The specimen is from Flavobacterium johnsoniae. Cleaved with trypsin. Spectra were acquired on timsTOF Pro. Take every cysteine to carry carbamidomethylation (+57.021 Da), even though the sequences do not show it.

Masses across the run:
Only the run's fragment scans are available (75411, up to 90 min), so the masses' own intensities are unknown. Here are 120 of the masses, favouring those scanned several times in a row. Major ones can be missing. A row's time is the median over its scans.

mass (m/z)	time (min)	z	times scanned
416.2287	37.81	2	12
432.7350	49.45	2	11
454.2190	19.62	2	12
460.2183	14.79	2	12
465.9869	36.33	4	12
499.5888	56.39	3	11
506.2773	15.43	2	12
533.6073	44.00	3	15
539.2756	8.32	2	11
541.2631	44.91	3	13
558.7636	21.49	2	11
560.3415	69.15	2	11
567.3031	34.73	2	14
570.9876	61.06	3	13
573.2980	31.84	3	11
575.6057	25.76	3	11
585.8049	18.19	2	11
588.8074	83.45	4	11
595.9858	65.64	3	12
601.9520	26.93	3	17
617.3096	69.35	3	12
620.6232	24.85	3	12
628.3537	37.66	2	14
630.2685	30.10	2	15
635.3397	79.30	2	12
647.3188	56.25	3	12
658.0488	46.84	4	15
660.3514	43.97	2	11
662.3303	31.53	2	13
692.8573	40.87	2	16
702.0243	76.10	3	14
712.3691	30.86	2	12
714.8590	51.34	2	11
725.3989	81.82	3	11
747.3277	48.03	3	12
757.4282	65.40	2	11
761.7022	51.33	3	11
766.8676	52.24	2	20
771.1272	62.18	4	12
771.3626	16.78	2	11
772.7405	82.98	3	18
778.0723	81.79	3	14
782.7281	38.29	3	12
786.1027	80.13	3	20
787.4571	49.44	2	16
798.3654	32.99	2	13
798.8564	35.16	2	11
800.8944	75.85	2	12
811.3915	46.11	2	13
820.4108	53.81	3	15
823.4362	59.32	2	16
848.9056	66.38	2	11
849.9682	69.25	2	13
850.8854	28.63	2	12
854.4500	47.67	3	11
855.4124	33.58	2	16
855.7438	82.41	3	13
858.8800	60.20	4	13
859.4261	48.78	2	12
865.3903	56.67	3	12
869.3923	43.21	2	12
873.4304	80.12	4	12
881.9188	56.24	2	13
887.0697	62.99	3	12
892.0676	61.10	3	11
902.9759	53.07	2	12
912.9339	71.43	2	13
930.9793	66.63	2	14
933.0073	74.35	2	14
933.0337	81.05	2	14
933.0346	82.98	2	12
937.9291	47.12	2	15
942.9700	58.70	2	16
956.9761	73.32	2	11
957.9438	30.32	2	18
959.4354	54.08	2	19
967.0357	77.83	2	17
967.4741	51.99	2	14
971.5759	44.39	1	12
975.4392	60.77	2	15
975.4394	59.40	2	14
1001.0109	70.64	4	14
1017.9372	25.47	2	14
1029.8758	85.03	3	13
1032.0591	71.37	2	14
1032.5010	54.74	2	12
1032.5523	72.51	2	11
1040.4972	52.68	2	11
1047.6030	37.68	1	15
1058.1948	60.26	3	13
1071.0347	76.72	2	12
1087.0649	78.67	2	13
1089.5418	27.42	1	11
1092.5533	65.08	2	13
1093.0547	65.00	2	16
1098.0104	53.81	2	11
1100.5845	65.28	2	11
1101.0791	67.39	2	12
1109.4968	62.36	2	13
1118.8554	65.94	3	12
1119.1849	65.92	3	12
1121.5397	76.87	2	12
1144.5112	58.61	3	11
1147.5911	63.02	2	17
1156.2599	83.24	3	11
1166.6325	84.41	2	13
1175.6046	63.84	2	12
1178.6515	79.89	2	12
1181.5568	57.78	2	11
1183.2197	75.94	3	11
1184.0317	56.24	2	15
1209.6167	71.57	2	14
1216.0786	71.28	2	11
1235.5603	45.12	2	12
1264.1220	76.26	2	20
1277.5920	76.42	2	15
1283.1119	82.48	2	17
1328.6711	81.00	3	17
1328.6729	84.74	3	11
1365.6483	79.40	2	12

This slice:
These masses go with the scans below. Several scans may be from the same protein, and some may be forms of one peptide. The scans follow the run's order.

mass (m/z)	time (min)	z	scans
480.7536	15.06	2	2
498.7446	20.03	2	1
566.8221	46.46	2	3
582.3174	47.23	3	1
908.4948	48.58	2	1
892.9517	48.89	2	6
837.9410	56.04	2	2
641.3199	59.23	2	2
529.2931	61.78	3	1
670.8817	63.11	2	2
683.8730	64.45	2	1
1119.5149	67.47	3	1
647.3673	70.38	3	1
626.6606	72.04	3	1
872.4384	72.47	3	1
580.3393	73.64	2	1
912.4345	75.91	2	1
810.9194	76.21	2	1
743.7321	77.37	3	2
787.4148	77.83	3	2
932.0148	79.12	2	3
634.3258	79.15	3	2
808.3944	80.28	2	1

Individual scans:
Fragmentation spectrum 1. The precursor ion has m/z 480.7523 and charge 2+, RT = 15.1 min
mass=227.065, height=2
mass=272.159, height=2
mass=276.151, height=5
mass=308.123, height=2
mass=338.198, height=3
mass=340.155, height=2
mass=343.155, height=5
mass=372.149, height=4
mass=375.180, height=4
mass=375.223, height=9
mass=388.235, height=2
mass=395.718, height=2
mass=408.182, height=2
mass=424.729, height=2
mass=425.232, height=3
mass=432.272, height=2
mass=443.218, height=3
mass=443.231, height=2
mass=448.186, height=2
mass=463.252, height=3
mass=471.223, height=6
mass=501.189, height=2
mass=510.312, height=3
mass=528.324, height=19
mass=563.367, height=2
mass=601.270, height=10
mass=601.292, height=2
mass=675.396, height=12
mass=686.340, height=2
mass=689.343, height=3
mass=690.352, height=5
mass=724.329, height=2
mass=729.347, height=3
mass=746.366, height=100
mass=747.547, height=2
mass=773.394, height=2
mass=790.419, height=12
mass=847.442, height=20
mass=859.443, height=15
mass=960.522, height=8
Hits:
1) TLGAQDVEK (0.99)
Fragment ions:
* 276.151 = y2
* 375.223 = y3
* 689.343 = y6
* 746.366 = y7
* 859.443 = y8
* 272.159 = b3
* 601.292 = y5-NH3
* 729.347 = y7-NH3
* 372.149 = internal-GAQD

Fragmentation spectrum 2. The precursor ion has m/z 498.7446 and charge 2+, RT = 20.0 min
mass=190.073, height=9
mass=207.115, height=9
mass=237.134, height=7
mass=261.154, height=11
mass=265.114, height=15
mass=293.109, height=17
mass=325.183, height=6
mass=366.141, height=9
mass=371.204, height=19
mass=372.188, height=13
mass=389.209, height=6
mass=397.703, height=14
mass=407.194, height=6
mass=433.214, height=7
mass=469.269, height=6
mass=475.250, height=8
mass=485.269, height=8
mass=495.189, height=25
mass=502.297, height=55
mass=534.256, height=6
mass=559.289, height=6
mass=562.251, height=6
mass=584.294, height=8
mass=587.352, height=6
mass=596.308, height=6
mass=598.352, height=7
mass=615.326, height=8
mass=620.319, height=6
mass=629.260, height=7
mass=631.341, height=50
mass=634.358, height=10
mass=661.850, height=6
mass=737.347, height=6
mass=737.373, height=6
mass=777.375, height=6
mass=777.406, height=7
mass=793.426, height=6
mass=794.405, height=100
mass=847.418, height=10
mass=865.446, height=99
Hits:
1) MAYEIQNK (0.99)
Fragment ions:
* 261.154 = y2
* 389.209 = y3
* 502.297 = y4
* 631.341 = y5
* 794.405 = y6
* 397.703 = y6 2+
* 865.446 = y7
* 366.141 = b3
* 495.189 = b4
* 371.204 = y3-H2O
* 372.188 = y3-NH3
* 485.269 = y4-NH3
* 777.375 = y6-NH3
* 847.418 = y7-H2O
* 534.256 = internal-YEIQ

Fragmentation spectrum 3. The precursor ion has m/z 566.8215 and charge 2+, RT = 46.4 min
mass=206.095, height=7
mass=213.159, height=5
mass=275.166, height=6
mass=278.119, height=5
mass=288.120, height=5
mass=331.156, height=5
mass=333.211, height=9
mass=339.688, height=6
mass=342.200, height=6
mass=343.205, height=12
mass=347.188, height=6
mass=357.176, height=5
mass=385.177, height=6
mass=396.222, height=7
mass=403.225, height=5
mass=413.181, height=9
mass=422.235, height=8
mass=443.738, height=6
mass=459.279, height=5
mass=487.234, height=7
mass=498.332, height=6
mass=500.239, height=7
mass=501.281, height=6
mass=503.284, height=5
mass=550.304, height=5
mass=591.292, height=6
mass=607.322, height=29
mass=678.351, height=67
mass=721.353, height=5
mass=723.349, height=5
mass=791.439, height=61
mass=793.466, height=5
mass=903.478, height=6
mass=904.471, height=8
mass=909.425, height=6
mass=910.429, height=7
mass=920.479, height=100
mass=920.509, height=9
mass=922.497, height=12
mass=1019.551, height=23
Hits:
1) IVEIAGQQFK (0.99)
Fragment ions:
* 422.235 = y3
* 550.304 = y4
* 607.322 = y5
* 678.351 = y6
* 339.688 = y6 2+
* 791.439 = y7
* 396.222 = y7 2+
* 920.479 = y8
* 1019.551 = y9
* 213.159 = b2
* 342.200 = b3
* 501.281 = y9-H2O 2+

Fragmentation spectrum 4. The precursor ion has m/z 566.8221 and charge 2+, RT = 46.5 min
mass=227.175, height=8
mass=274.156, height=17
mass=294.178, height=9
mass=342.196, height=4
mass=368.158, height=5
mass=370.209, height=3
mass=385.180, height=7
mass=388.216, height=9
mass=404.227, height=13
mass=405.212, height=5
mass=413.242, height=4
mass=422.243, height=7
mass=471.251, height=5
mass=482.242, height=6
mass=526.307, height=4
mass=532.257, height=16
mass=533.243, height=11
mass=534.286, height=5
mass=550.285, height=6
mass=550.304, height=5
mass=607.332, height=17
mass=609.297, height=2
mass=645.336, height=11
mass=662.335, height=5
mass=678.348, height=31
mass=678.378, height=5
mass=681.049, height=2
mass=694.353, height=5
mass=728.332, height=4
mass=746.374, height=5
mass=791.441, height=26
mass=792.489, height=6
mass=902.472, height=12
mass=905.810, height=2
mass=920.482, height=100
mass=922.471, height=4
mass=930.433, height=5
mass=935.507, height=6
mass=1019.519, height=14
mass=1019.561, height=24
Same precursor as scan 3 and at about the same time. Recurring here: scan 3's b3, y3, y4, y5, y6, y7, y8 and y9.
Hits:
1) IVEIAGQQFK (0.99)
Fragment ions:
* 294.178 = y2
* 422.243 = y3
* 550.304 = y4
* 607.332 = y5
* 678.348 = y6
* 791.441 = y7
* 920.482 = y8
* 1019.561 = y9
* 342.196 = b3
* 404.227 = y3-H2O
* 405.212 = y3-NH3
* 902.472 = y8-H2O
* 370.209 = internal-IAGQ
* 385.180 = internal-AGQQ
* 413.242 = internal-VEIA

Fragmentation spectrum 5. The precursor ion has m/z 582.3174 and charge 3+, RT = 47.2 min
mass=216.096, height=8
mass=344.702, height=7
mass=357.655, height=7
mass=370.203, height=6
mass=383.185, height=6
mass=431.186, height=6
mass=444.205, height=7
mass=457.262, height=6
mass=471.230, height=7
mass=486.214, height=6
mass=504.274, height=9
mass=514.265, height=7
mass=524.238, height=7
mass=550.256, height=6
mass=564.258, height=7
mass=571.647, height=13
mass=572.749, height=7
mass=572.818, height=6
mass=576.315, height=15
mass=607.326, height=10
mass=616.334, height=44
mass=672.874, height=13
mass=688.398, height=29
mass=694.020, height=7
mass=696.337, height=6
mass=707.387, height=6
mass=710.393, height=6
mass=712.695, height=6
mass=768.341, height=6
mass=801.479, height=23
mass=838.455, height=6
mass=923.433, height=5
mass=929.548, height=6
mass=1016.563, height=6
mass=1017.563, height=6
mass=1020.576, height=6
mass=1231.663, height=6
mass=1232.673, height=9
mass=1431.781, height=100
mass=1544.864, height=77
Hits:
1) AEISISQSQLALDKNK (0.99)
Fragment ions:
* 504.274 = y4
* 688.398 = y6
* 344.702 = y6 2+
* 801.479 = y7
* 929.548 = y8
* 1016.563 = y9
* 572.818 = y10 2+
* 1231.663 = y11
* 616.334 = y11 2+
* 672.874 = y12 2+
* 1431.781 = y13
* 1544.864 = y14
* 607.326 = y11-H2O 2+
* 707.387 = y13-H2O 2+
* 383.185 = b4-H2O
* 576.315 = parent-H2O 3+
* 216.096 = internal-SQ
* 431.186 = internal-SQSQ
* 1017.563 = y9 13C
* 1232.673 = y11 13C

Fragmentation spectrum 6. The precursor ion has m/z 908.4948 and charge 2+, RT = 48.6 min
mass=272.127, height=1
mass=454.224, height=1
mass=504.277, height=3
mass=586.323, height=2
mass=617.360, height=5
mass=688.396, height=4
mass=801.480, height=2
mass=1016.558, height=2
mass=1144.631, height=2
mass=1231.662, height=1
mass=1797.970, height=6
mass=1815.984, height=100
Against scan 5, the neutral mass is about 71.04 Da heavier. Recurring here: scan 5's y4, y6, y7 and y11.
Hits:
1) AAEISISQSQLALDKNK (0.99)
Fragment ions:
* 504.277 = y4
* 617.360 = y5
* 688.396 = y6
* 801.480 = y7
* 1144.631 = y10
* 1231.662 = y11
* 272.127 = b3
* 454.224 = b5-H2O
* 1815.984 = parent

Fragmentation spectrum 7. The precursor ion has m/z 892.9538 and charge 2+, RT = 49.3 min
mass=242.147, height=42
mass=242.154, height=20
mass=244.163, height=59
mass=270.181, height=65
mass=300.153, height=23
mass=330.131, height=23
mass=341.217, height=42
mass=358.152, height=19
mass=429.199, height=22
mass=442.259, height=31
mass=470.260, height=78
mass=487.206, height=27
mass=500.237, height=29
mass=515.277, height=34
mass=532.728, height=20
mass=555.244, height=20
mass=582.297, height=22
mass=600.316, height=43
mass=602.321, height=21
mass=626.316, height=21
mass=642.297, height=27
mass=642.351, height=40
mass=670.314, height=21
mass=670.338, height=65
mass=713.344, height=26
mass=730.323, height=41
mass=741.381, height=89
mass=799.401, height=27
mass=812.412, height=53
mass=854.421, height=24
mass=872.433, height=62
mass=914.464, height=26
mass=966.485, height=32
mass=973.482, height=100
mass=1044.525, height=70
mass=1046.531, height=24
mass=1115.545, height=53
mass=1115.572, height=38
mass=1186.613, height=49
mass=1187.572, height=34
Hits:
1) AVVAEEAAATEEVEAAPK (0.99)
Fragment ions:
* 244.163 = y2
* 515.277 = y5
* 872.433 = y8
* 973.482 = y9
* 1044.525 = y10
* 1115.545 = y11
* 270.181 = b3
* 341.217 = b4
* 470.260 = b5
* 670.338 = b7
* 741.381 = b8
* 812.412 = b9
* 854.421 = y8-H2O
* 300.153 = internal-VAE
* 330.131 = internal-AEE
* 429.199 = internal-VAEE

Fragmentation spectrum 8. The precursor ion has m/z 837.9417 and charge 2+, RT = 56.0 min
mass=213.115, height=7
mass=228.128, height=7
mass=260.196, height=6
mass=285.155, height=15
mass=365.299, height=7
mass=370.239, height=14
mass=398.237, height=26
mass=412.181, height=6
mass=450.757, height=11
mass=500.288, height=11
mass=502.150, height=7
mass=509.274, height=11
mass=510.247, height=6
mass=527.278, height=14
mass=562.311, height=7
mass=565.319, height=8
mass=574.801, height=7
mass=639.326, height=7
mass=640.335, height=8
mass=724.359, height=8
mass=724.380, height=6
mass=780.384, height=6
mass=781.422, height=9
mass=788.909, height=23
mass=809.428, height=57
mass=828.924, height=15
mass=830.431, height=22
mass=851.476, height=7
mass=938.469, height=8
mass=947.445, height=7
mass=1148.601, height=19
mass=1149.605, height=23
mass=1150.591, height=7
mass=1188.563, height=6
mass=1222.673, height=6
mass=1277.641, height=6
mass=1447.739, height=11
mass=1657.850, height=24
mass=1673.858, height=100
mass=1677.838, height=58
Hits:
1) VQGIEPINGSDAYAIK (0.90)
Fragment ions:
* 260.196 = y2
* 938.469 = y9
* 1148.601 = y11
* 574.801 = y11 2+
* 1277.641 = y12
* 639.326 = y12 2+
* 1447.739 = y14
* 724.380 = y14 2+
* 285.155 = b3
* 398.237 = b4
* 527.278 = b5
* 851.476 = b8
* 509.274 = b5-H2O
* 510.247 = b5-NH3
* 828.924 = parent-H2O 2+
* 1149.605 = y11 13C

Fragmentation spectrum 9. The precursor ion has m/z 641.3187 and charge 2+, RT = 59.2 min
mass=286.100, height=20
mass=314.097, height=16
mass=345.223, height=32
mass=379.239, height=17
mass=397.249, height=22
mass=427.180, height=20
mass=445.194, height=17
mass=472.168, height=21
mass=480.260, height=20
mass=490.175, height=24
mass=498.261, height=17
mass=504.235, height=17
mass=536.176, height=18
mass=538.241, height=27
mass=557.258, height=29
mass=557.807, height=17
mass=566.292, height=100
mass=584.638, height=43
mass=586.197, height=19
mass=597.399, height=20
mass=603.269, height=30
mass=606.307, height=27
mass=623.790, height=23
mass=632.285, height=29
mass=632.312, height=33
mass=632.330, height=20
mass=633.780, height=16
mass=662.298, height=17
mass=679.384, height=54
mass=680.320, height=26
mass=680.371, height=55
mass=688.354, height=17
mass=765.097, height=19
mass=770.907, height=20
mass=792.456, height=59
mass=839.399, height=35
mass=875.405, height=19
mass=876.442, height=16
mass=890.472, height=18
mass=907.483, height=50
Hits:
1) ASDTDLISAFNK (0.90)
Fragment ions:
* 566.292 = y5
* 679.384 = y6
* 792.456 = y7
* 907.483 = y8
* 490.175 = b5
* 603.269 = b6
* 890.472 = y8-NH3
* 472.168 = b5-H2O
* 632.312 = parent-H2O 2+
* 445.194 = internal-DTDL

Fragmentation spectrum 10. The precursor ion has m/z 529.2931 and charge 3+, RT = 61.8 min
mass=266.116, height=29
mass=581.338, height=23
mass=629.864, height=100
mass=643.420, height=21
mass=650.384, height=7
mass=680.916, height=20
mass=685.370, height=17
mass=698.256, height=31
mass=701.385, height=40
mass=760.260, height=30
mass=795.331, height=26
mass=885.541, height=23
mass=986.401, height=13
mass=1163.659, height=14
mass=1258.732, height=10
Hits:
1) ANAAPFEELQLVKR (0.90)
Fragment ions:
* 643.420 = y5
* 885.541 = y7
* 581.338 = y9 2+
* 1258.732 = y10
* 629.864 = y10 2+

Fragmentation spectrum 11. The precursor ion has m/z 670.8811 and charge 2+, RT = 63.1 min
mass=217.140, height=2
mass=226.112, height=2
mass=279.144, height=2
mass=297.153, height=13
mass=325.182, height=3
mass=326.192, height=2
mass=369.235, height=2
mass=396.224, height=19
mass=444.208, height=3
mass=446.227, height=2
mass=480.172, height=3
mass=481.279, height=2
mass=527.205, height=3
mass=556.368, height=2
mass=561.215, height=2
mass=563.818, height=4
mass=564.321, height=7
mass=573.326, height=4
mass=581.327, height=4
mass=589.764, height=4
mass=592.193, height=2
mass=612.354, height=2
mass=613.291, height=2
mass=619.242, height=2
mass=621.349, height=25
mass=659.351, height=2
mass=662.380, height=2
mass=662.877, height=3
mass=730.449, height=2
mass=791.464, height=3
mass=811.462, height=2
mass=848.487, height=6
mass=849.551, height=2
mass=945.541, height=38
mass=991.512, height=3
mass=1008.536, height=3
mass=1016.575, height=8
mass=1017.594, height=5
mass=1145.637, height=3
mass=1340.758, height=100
Hits:
1) VPQAPGPLTFVSK (0.99)
Fragment ions:
* 581.327 = y5
* 791.464 = y7
* 848.487 = y8
* 945.541 = y9
* 1016.575 = y10
* 621.349 = y12 2+
* 325.182 = b3
* 396.224 = b4
* 1008.536 = b10
* 563.818 = y11-H2O 2+
* 991.512 = b10-NH3
* 1340.758 = parent
* 297.153 = internal-PQA

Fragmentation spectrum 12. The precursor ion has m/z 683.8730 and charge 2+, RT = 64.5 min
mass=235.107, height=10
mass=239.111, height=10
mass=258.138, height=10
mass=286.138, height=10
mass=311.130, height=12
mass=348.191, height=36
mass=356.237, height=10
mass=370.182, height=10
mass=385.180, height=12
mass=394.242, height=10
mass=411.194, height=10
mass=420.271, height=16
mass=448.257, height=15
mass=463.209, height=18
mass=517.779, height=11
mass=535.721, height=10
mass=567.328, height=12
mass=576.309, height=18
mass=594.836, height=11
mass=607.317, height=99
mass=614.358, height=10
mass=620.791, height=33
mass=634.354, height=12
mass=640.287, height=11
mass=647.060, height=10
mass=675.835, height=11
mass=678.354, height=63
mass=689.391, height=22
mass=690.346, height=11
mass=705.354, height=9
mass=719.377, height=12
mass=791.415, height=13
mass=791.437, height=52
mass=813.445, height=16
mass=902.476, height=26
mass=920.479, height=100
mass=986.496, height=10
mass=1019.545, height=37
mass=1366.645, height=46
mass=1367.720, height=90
Compared with scan 4, this peptide measures about 234.10 Da heavier. Shared peaks include scan 4's y5, y6, y7, y8 and y9.
Hits:
1) YAIVEIAGQQFK (0.99)
Fragment ions:
* 607.317 = y5
* 678.354 = y6
* 791.437 = y7
* 920.479 = y8
* 1019.545 = y9
* 235.107 = b2
* 348.191 = b3
* 689.391 = b6
* 902.476 = y8-H2O
* 385.180 = internal-AGQQ

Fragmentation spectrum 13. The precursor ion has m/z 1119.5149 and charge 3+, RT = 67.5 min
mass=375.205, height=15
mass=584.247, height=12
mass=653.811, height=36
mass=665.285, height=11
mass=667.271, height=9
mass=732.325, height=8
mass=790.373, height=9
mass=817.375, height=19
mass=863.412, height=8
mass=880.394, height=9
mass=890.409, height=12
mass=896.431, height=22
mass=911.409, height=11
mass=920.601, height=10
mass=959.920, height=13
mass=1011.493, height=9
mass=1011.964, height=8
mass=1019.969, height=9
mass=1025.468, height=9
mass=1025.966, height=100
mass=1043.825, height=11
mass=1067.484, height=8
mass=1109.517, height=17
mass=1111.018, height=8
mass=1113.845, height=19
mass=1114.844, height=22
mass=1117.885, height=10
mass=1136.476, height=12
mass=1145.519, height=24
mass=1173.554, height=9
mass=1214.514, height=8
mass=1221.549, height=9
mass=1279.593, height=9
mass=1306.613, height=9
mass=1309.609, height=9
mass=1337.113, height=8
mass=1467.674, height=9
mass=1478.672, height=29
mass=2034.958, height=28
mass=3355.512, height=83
Hits: no peptide assigned

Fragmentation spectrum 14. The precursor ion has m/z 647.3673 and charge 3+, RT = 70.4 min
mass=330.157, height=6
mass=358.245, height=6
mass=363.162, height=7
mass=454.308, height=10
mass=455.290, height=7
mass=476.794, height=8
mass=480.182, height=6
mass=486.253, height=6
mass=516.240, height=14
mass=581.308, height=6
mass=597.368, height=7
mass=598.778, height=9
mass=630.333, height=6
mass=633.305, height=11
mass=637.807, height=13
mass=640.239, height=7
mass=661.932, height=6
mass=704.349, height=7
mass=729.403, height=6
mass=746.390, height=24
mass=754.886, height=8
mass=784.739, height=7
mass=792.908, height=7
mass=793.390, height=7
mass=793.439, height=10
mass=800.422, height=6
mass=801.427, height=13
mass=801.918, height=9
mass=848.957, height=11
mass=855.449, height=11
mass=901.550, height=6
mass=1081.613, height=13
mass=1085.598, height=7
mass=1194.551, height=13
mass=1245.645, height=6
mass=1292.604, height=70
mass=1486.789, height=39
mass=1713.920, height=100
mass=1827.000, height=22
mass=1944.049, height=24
Hits:
1) IILNLQKEELLN(-nh3)NFQK (0.25)
2) IILNLQKEELLNN(-nh3)FQK (0.25)
3) IILNLQKEELLNNFQ(-nh3)K (0.15)
4) another sequence or form (0.35)
The doubt is over which residue is modified.
Fragment ions, assuming the first:
* 633.305 = y5
* 746.390 = y6
* 1245.645 = y10
* 1486.789 = y12
* 1713.920 = y14
* 1827.000 = y15
* 454.308 = b4
* 476.794 = b8 2+
* 1081.613 = b9
* 848.957 = y14-NH3 2+

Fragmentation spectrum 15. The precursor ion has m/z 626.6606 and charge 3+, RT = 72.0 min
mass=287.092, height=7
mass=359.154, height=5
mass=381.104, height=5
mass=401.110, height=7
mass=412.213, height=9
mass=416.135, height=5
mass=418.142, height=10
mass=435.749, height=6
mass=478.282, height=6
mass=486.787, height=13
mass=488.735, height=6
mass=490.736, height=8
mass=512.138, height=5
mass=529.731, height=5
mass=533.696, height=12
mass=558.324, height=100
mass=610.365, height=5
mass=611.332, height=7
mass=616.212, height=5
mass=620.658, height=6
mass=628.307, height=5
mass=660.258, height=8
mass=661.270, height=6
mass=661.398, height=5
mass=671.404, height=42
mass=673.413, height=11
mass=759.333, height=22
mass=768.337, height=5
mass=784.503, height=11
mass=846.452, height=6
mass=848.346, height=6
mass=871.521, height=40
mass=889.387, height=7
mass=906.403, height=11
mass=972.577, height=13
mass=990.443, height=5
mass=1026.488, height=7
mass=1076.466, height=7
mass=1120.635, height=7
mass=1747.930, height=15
Hits:
1) MGNDEIVFTSLIPGKEK (0.99)
Fragment ions:
* 558.324 = y5
* 671.404 = y6
* 784.503 = y7
* 871.521 = y8
* 972.577 = y9
* 486.787 = y9 2+
* 418.142 = b4
* 660.258 = b6
* 759.333 = b7
* 906.403 = b8
* 478.282 = y9-NH3 2+
* 401.110 = b4-NH3
* 889.387 = b8-NH3
* 990.443 = b9-NH3
* 1076.466 = b10-H2O
* 620.658 = parent-H2O 3+

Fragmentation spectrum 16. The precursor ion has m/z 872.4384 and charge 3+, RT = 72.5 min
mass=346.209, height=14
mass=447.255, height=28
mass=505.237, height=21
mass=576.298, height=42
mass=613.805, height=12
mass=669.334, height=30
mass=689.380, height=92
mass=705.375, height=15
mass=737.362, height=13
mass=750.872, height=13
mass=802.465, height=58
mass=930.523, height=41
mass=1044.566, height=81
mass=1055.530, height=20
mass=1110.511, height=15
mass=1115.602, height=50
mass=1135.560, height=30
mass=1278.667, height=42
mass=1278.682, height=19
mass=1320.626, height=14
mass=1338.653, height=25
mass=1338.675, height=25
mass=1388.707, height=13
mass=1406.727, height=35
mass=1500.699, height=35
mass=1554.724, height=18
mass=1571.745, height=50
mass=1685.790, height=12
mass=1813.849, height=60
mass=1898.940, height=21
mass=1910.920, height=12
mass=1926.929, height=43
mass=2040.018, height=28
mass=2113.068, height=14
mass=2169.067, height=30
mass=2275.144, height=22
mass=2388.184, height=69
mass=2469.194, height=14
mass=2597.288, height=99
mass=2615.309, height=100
Hits:
1) NLNYYKNEGLQYANQIIETAQK (0.99)
Fragment ions:
* 346.209 = y3
* 447.255 = y4
* 576.298 = y5
* 689.380 = y6
* 802.465 = y7
* 930.523 = y8
* 1044.566 = y9
* 1115.602 = y10
* 1278.667 = y11
* 1406.727 = y12
* 2388.184 = y20
* 505.237 = b4
* 669.334 = b11 2+
* 1500.699 = b12
* 1571.745 = b13
* 1685.790 = b14
* 1813.849 = b15
* 1926.929 = b16
* 2040.018 = b17
* 2169.067 = b18
* 1135.560 = b19 2+
* 2469.194 = b21
* 1388.707 = y12-H2O
* 1320.626 = b11-NH3
* 1554.724 = b13-NH3
* 1898.940 = a16
* 2615.309 = parent

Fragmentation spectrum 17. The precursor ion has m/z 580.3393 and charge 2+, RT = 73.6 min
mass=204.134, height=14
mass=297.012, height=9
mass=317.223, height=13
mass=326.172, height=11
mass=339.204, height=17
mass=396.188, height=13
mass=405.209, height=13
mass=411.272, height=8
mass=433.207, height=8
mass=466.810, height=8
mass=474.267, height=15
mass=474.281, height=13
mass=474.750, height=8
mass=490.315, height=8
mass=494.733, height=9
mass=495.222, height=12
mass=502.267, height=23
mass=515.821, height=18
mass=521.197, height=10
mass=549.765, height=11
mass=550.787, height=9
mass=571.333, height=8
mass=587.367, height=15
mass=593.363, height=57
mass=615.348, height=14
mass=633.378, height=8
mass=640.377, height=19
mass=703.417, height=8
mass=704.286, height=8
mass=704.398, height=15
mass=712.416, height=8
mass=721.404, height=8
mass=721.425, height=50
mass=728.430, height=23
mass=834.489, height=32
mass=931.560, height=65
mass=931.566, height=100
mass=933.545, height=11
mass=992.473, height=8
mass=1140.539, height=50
Hits:
1) EVPIQYLLGK (0.99)
Fragment ions:
* 204.134 = y2
* 317.223 = y3
* 593.363 = y5
* 721.425 = y6
* 931.560 = y8
* 515.821 = y9 2+
* 326.172 = b3
* 704.398 = y6-NH3
* 571.333 = parent-H2O 2+
* 339.204 = internal-PIQ
* 502.267 = internal-PIQY
* 615.348 = internal-PIQYL
* 728.430 = internal-PIQYLL

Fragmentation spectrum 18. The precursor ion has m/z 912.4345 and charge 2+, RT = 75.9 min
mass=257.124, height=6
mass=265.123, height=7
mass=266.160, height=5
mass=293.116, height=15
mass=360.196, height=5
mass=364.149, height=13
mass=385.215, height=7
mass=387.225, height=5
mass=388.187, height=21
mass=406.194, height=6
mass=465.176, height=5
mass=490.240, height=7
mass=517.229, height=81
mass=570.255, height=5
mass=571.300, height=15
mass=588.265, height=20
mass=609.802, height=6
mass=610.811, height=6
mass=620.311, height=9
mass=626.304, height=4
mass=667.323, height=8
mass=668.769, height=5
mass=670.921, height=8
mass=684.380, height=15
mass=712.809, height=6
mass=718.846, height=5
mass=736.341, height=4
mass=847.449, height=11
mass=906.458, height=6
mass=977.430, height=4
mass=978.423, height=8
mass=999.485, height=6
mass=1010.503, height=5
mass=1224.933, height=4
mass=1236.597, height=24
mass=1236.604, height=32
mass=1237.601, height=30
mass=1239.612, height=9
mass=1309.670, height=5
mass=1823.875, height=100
Hits:
1) (pyro)-QIYEAPEYYLWTHK (0.99)
Fragment ions:
* 385.215 = y3
* 571.300 = y4
* 684.380 = y5
* 847.449 = y6
* 1010.503 = y7
* 1236.604 = y9
* 718.846 = y11 2+
* 388.187 = b3
* 517.229 = b4
* 588.265 = b5
* 977.430 = b8
* 266.160 = y2-H2O
* 609.802 = y9-H2O 2+
* 570.255 = b5-H2O
* 360.196 = a3
* 1823.875 = parent
* 293.116 = internal-YE
* 364.149 = internal-YEA
* 406.194 = internal-IYE
* 1237.601 = y9 13C

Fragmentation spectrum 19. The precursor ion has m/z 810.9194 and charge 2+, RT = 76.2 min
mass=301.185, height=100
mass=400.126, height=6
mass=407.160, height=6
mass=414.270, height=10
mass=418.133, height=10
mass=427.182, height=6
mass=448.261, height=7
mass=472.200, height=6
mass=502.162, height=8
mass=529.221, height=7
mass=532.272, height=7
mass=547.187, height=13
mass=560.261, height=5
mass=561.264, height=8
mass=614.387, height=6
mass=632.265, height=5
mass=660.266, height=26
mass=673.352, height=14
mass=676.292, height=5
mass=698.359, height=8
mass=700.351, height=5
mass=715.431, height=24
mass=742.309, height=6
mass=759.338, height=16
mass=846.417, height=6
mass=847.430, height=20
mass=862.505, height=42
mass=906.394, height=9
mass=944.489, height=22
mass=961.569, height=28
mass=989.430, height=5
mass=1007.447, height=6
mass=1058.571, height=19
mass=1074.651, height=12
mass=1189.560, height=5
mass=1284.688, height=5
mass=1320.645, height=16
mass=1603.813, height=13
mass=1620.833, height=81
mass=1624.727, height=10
Relative to scan 15, this peptide measures about 257.14 Da lighter. Recurring here: that scan's b4, b6, b7 and b8. Moved by the same mass: scan 15's y5 to 301.185 (y3 here), y6 to 414.270 (y4 here), y8 to 614.387 (y6 here), y9 to 715.431 (y7 here).
Hits:
1) MGNDEIVFTSLIPGK (0.99)
Fragment ions:
* 301.185 = y3
* 414.270 = y4
* 614.387 = y6
* 715.431 = y7
* 862.505 = y8
* 961.569 = y9
* 1074.651 = y10
* 418.133 = b4
* 547.187 = b5
* 660.266 = b6
* 759.338 = b7
* 906.394 = b8
* 1007.447 = b9
* 1320.645 = b12
* 400.126 = b4-H2O
* 742.309 = b7-NH3
* 989.430 = b9-H2O
* 1189.560 = b11-H2O
* 632.265 = a6
* 1620.833 = parent
* 472.200 = internal-NDEI

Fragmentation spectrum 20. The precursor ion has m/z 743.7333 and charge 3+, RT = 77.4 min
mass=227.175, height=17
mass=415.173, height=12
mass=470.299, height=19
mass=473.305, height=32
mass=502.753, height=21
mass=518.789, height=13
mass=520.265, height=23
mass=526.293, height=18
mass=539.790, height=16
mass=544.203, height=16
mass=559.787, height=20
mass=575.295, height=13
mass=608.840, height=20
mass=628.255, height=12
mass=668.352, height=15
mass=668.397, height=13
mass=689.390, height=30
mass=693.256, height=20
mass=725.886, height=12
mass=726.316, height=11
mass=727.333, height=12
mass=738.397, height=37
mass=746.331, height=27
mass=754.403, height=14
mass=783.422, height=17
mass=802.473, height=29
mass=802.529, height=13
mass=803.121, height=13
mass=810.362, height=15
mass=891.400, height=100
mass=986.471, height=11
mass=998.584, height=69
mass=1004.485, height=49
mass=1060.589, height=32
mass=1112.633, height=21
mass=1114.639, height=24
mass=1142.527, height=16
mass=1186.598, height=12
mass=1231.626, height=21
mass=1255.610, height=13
Hits:
1) NHYETVFILNPVLSEVQVK (0.90)
Fragment ions:
* 473.305 = y4
* 689.390 = y6
* 802.473 = y7
* 998.584 = y9
* 1112.633 = y10
* 415.173 = b3
* 891.400 = b7
* 1004.485 = b8
* 502.753 = b8 2+
* 1231.626 = b10
* 726.316 = b6-H2O
* 986.471 = b8-H2O
* 227.175 = internal-IL

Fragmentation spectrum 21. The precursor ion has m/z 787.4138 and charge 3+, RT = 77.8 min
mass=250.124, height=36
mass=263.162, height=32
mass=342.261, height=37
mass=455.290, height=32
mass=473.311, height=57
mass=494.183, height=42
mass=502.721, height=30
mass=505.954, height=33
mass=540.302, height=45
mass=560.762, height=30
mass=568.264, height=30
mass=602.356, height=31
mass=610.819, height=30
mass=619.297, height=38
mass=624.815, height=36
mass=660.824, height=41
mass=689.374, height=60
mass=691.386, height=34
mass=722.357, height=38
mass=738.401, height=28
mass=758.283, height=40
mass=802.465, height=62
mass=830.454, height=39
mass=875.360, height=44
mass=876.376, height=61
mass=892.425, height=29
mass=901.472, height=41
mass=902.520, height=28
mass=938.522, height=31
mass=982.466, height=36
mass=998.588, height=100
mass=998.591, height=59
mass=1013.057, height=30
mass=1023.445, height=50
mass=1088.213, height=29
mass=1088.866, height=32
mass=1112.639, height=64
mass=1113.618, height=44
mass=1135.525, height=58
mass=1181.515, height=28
Compared with scan 20, this peptide measures about 131.04 Da heavier. The peaks in common include that scan's y4, y6, y7, y9 and y10. Shifted by that mass, divided by the ion's charge: that scan's b8 to 1135.525 (b9 here), b8 2+ to 568.264 (b9 2+ here).
Hits:
1) MNHYETVFILNPVLSEVQVK (0.90)
Fragment ions:
* 473.311 = y4
* 602.356 = y5
* 689.374 = y6
* 802.465 = y7
* 998.588 = y9
* 1112.639 = y10
* 875.360 = b7
* 1135.525 = b9
* 568.264 = b9 2+
* 624.815 = b10 2+
* 758.283 = b6-H2O
* 502.721 = b8-H2O 2+

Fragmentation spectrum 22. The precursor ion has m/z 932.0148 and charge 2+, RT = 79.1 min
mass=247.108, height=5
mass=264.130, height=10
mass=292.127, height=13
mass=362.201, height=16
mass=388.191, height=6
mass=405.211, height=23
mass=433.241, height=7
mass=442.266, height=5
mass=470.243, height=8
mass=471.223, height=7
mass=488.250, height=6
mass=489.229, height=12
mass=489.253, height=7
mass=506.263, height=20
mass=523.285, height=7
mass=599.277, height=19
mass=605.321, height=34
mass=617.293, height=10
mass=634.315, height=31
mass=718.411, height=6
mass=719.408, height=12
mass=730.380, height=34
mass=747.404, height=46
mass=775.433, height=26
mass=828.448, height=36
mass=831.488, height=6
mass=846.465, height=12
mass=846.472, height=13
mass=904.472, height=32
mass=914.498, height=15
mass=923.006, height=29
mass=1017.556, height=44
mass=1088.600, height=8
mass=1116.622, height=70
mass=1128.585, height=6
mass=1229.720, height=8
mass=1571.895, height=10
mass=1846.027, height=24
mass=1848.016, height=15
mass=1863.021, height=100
Hits:
1) QYLTQIVIEGITAAGGTK (0.99)
Fragment ions:
* 362.201 = y4
* 433.241 = y5
* 605.321 = y7
* 718.411 = y8
* 775.433 = y9
* 904.472 = y10
* 1017.556 = y11
* 1116.622 = y12
* 1229.720 = y13
* 1571.895 = y16
* 292.127 = b2
* 405.211 = b3
* 506.263 = b4
* 634.315 = b5
* 747.404 = b6
* 846.472 = b7
* 1088.600 = b9
* 388.191 = b3-NH3
* 488.250 = b4-H2O
* 489.229 = b4-NH3
* 617.293 = b5-NH3
* 730.380 = b6-NH3
* 828.448 = b7-H2O
* 1128.585 = b10-NH3
* 264.130 = a2
* 719.408 = a6
* 923.006 = parent-H2O 2+
* 1863.021 = parent
* 442.266 = internal-TQIV

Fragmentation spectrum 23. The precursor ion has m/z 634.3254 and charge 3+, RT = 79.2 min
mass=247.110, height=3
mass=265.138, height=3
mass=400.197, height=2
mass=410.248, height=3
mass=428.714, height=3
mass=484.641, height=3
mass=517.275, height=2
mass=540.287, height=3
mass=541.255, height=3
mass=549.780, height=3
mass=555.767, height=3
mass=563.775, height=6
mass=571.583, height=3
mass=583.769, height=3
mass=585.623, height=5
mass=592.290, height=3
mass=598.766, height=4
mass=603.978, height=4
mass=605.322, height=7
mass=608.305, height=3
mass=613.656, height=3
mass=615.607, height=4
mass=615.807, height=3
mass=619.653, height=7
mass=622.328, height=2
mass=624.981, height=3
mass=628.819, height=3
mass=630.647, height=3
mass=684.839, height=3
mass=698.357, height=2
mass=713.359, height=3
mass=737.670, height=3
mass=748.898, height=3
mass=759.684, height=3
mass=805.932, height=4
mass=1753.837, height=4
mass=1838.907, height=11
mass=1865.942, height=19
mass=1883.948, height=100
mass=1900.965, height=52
Hits:
1) QYLTQIVIEGITAAGGTK + a calcium ion in place of two protons (+37.947 Da) (site open) (0.40)
2) another sequence or form (0.60)
Fragment ions:
* 605.322 = y7
* 698.357 = y14 2+
* 748.898 = y15 2+
* 1900.965 = parent

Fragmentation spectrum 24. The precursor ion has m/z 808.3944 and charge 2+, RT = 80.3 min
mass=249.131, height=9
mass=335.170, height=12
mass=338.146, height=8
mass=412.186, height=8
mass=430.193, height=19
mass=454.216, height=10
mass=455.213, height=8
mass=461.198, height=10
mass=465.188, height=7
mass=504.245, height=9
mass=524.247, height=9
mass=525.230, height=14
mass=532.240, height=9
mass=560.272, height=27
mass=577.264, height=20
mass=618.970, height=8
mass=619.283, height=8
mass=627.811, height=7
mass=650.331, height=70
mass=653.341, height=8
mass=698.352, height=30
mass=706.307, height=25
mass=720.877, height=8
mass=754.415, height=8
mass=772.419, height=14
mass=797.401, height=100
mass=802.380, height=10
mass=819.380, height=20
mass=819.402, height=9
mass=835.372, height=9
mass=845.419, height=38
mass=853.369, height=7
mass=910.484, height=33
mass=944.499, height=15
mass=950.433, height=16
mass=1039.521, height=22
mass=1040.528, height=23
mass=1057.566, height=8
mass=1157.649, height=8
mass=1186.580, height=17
Hits:
1) SDINFELFPVFCK (0.99)
Fragment ions:
* 454.216 = y3
* 650.331 = y5
* 797.401 = y6
* 910.484 = y7
* 1039.521 = y8
* 1186.580 = y9
* 430.193 = b4
* 577.264 = b5
* 706.307 = b6
* 819.380 = b7
* 698.352 = y11-H2O 2+
* 412.186 = b4-H2O
* 504.245 = internal-INFE
* 1040.528 = y8 13C

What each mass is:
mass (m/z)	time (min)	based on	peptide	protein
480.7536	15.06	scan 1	TLGAQDVEK	Putative N6-adenine-specific DNA methylase (A0A1M7BIS7)
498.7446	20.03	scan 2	MAYEIQNK	rpsF
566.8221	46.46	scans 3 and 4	IVEIAGQQFK	rplU
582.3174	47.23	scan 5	AEISISQSQLALDKNK	Outer membrane protein TolC (A0A1M5MND3)
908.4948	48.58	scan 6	AAEISISQSQLALDKNK	Outer membrane protein TolC (A0A1M5MND3)
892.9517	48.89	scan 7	AVVAEEAAATEEVEAAPK	rplU
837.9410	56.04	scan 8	VQGIEPINGSDAYAIK	Peptidase subfamily M16B-like protein (A5FJP3)
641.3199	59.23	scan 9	ASDTDLISAFNK	Uncharacterized protein (A5FJV6)
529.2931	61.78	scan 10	ANAAPFEELQLVKR	Peptidase subfamily M16B-like protein (A5FJP3)
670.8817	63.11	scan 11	VPQAPGPLTFVSK	Peptidase subfamily M16B-like protein (A5FJP3)
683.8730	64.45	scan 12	YAIVEIAGQQFK	rplU
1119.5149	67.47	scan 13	not assigned	-
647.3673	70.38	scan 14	IILNLQKEELLN(-nh3)NFQK (only a guess)	Outer membrane protein TolC (A0A1M5MND3), if the peptide is right
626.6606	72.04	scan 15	MGNDEIVFTSLIPGKEK	DUF306 domain-containing protein (A5FB06)
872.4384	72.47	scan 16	NLNYYKNEGLQYANQIIETAQK	Outer membrane protein TolC (A0A1M5MND3)
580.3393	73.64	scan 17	EVPIQYLLGK	prmC
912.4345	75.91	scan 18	(pyro)-QIYEAPEYYLWTHK	KDO2-lipid IV(A) lauroyltransferase (A0A1M5UKN0)
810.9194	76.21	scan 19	MGNDEIVFTSLIPGK	DUF306 domain-containing protein (A5FB06)
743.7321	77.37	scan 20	NHYETVFILNPVLSEVQVK	rpsF
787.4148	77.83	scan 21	MNHYETVFILNPVLSEVQVK	rpsF
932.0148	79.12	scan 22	QYLTQIVIEGITAAGGTK	rplU
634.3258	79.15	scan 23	QYLTQIVIEGITAAGGTK with a calcium ion in place of two protons (+37.947 Da) (unlocalised) (only a guess)	rplU, if the peptide is right
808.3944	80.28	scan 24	SDINFELFPVFCK	Response regulator receiver protein (A5FI58)

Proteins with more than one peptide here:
- Scans 2, 20 and 21: 3 peptides of Small ribosomal subunit protein bS6 (rpsF, A5FE77). These scans cover residues 1-20 and 48-55 of its 113 residues.
- Scans 3, 4, 7, 12 and 22: 4 peptides of Large ribosomal subunit protein bL21 (rplU, A5FJP5). These scans cover residues 2-13, 91-108 and 115-132 of its 147 residues. Scan 23 may belong here too.
- Scans 5, 6 and 16: 3 peptides of Outer membrane protein TolC (SAMN05444388_104238, A0A1M5MND3). These scans cover residues 307-323 and 343-364 of its 412 residues. Scan 14 may belong here too.
- Scans 8, 10 and 11: 3 peptides of Peptidase subfamily M16B-like protein (Fjoh_1543, A5FJP3). These scans cover residues 511-523, 572-585 and 590-605 of its 682 residues.
- Scans 15 and 19: 2 peptides of DUF306 domain-containing protein (Fjoh_4623, A5FB06). These scans cover residues 55-71 of its 257 residues.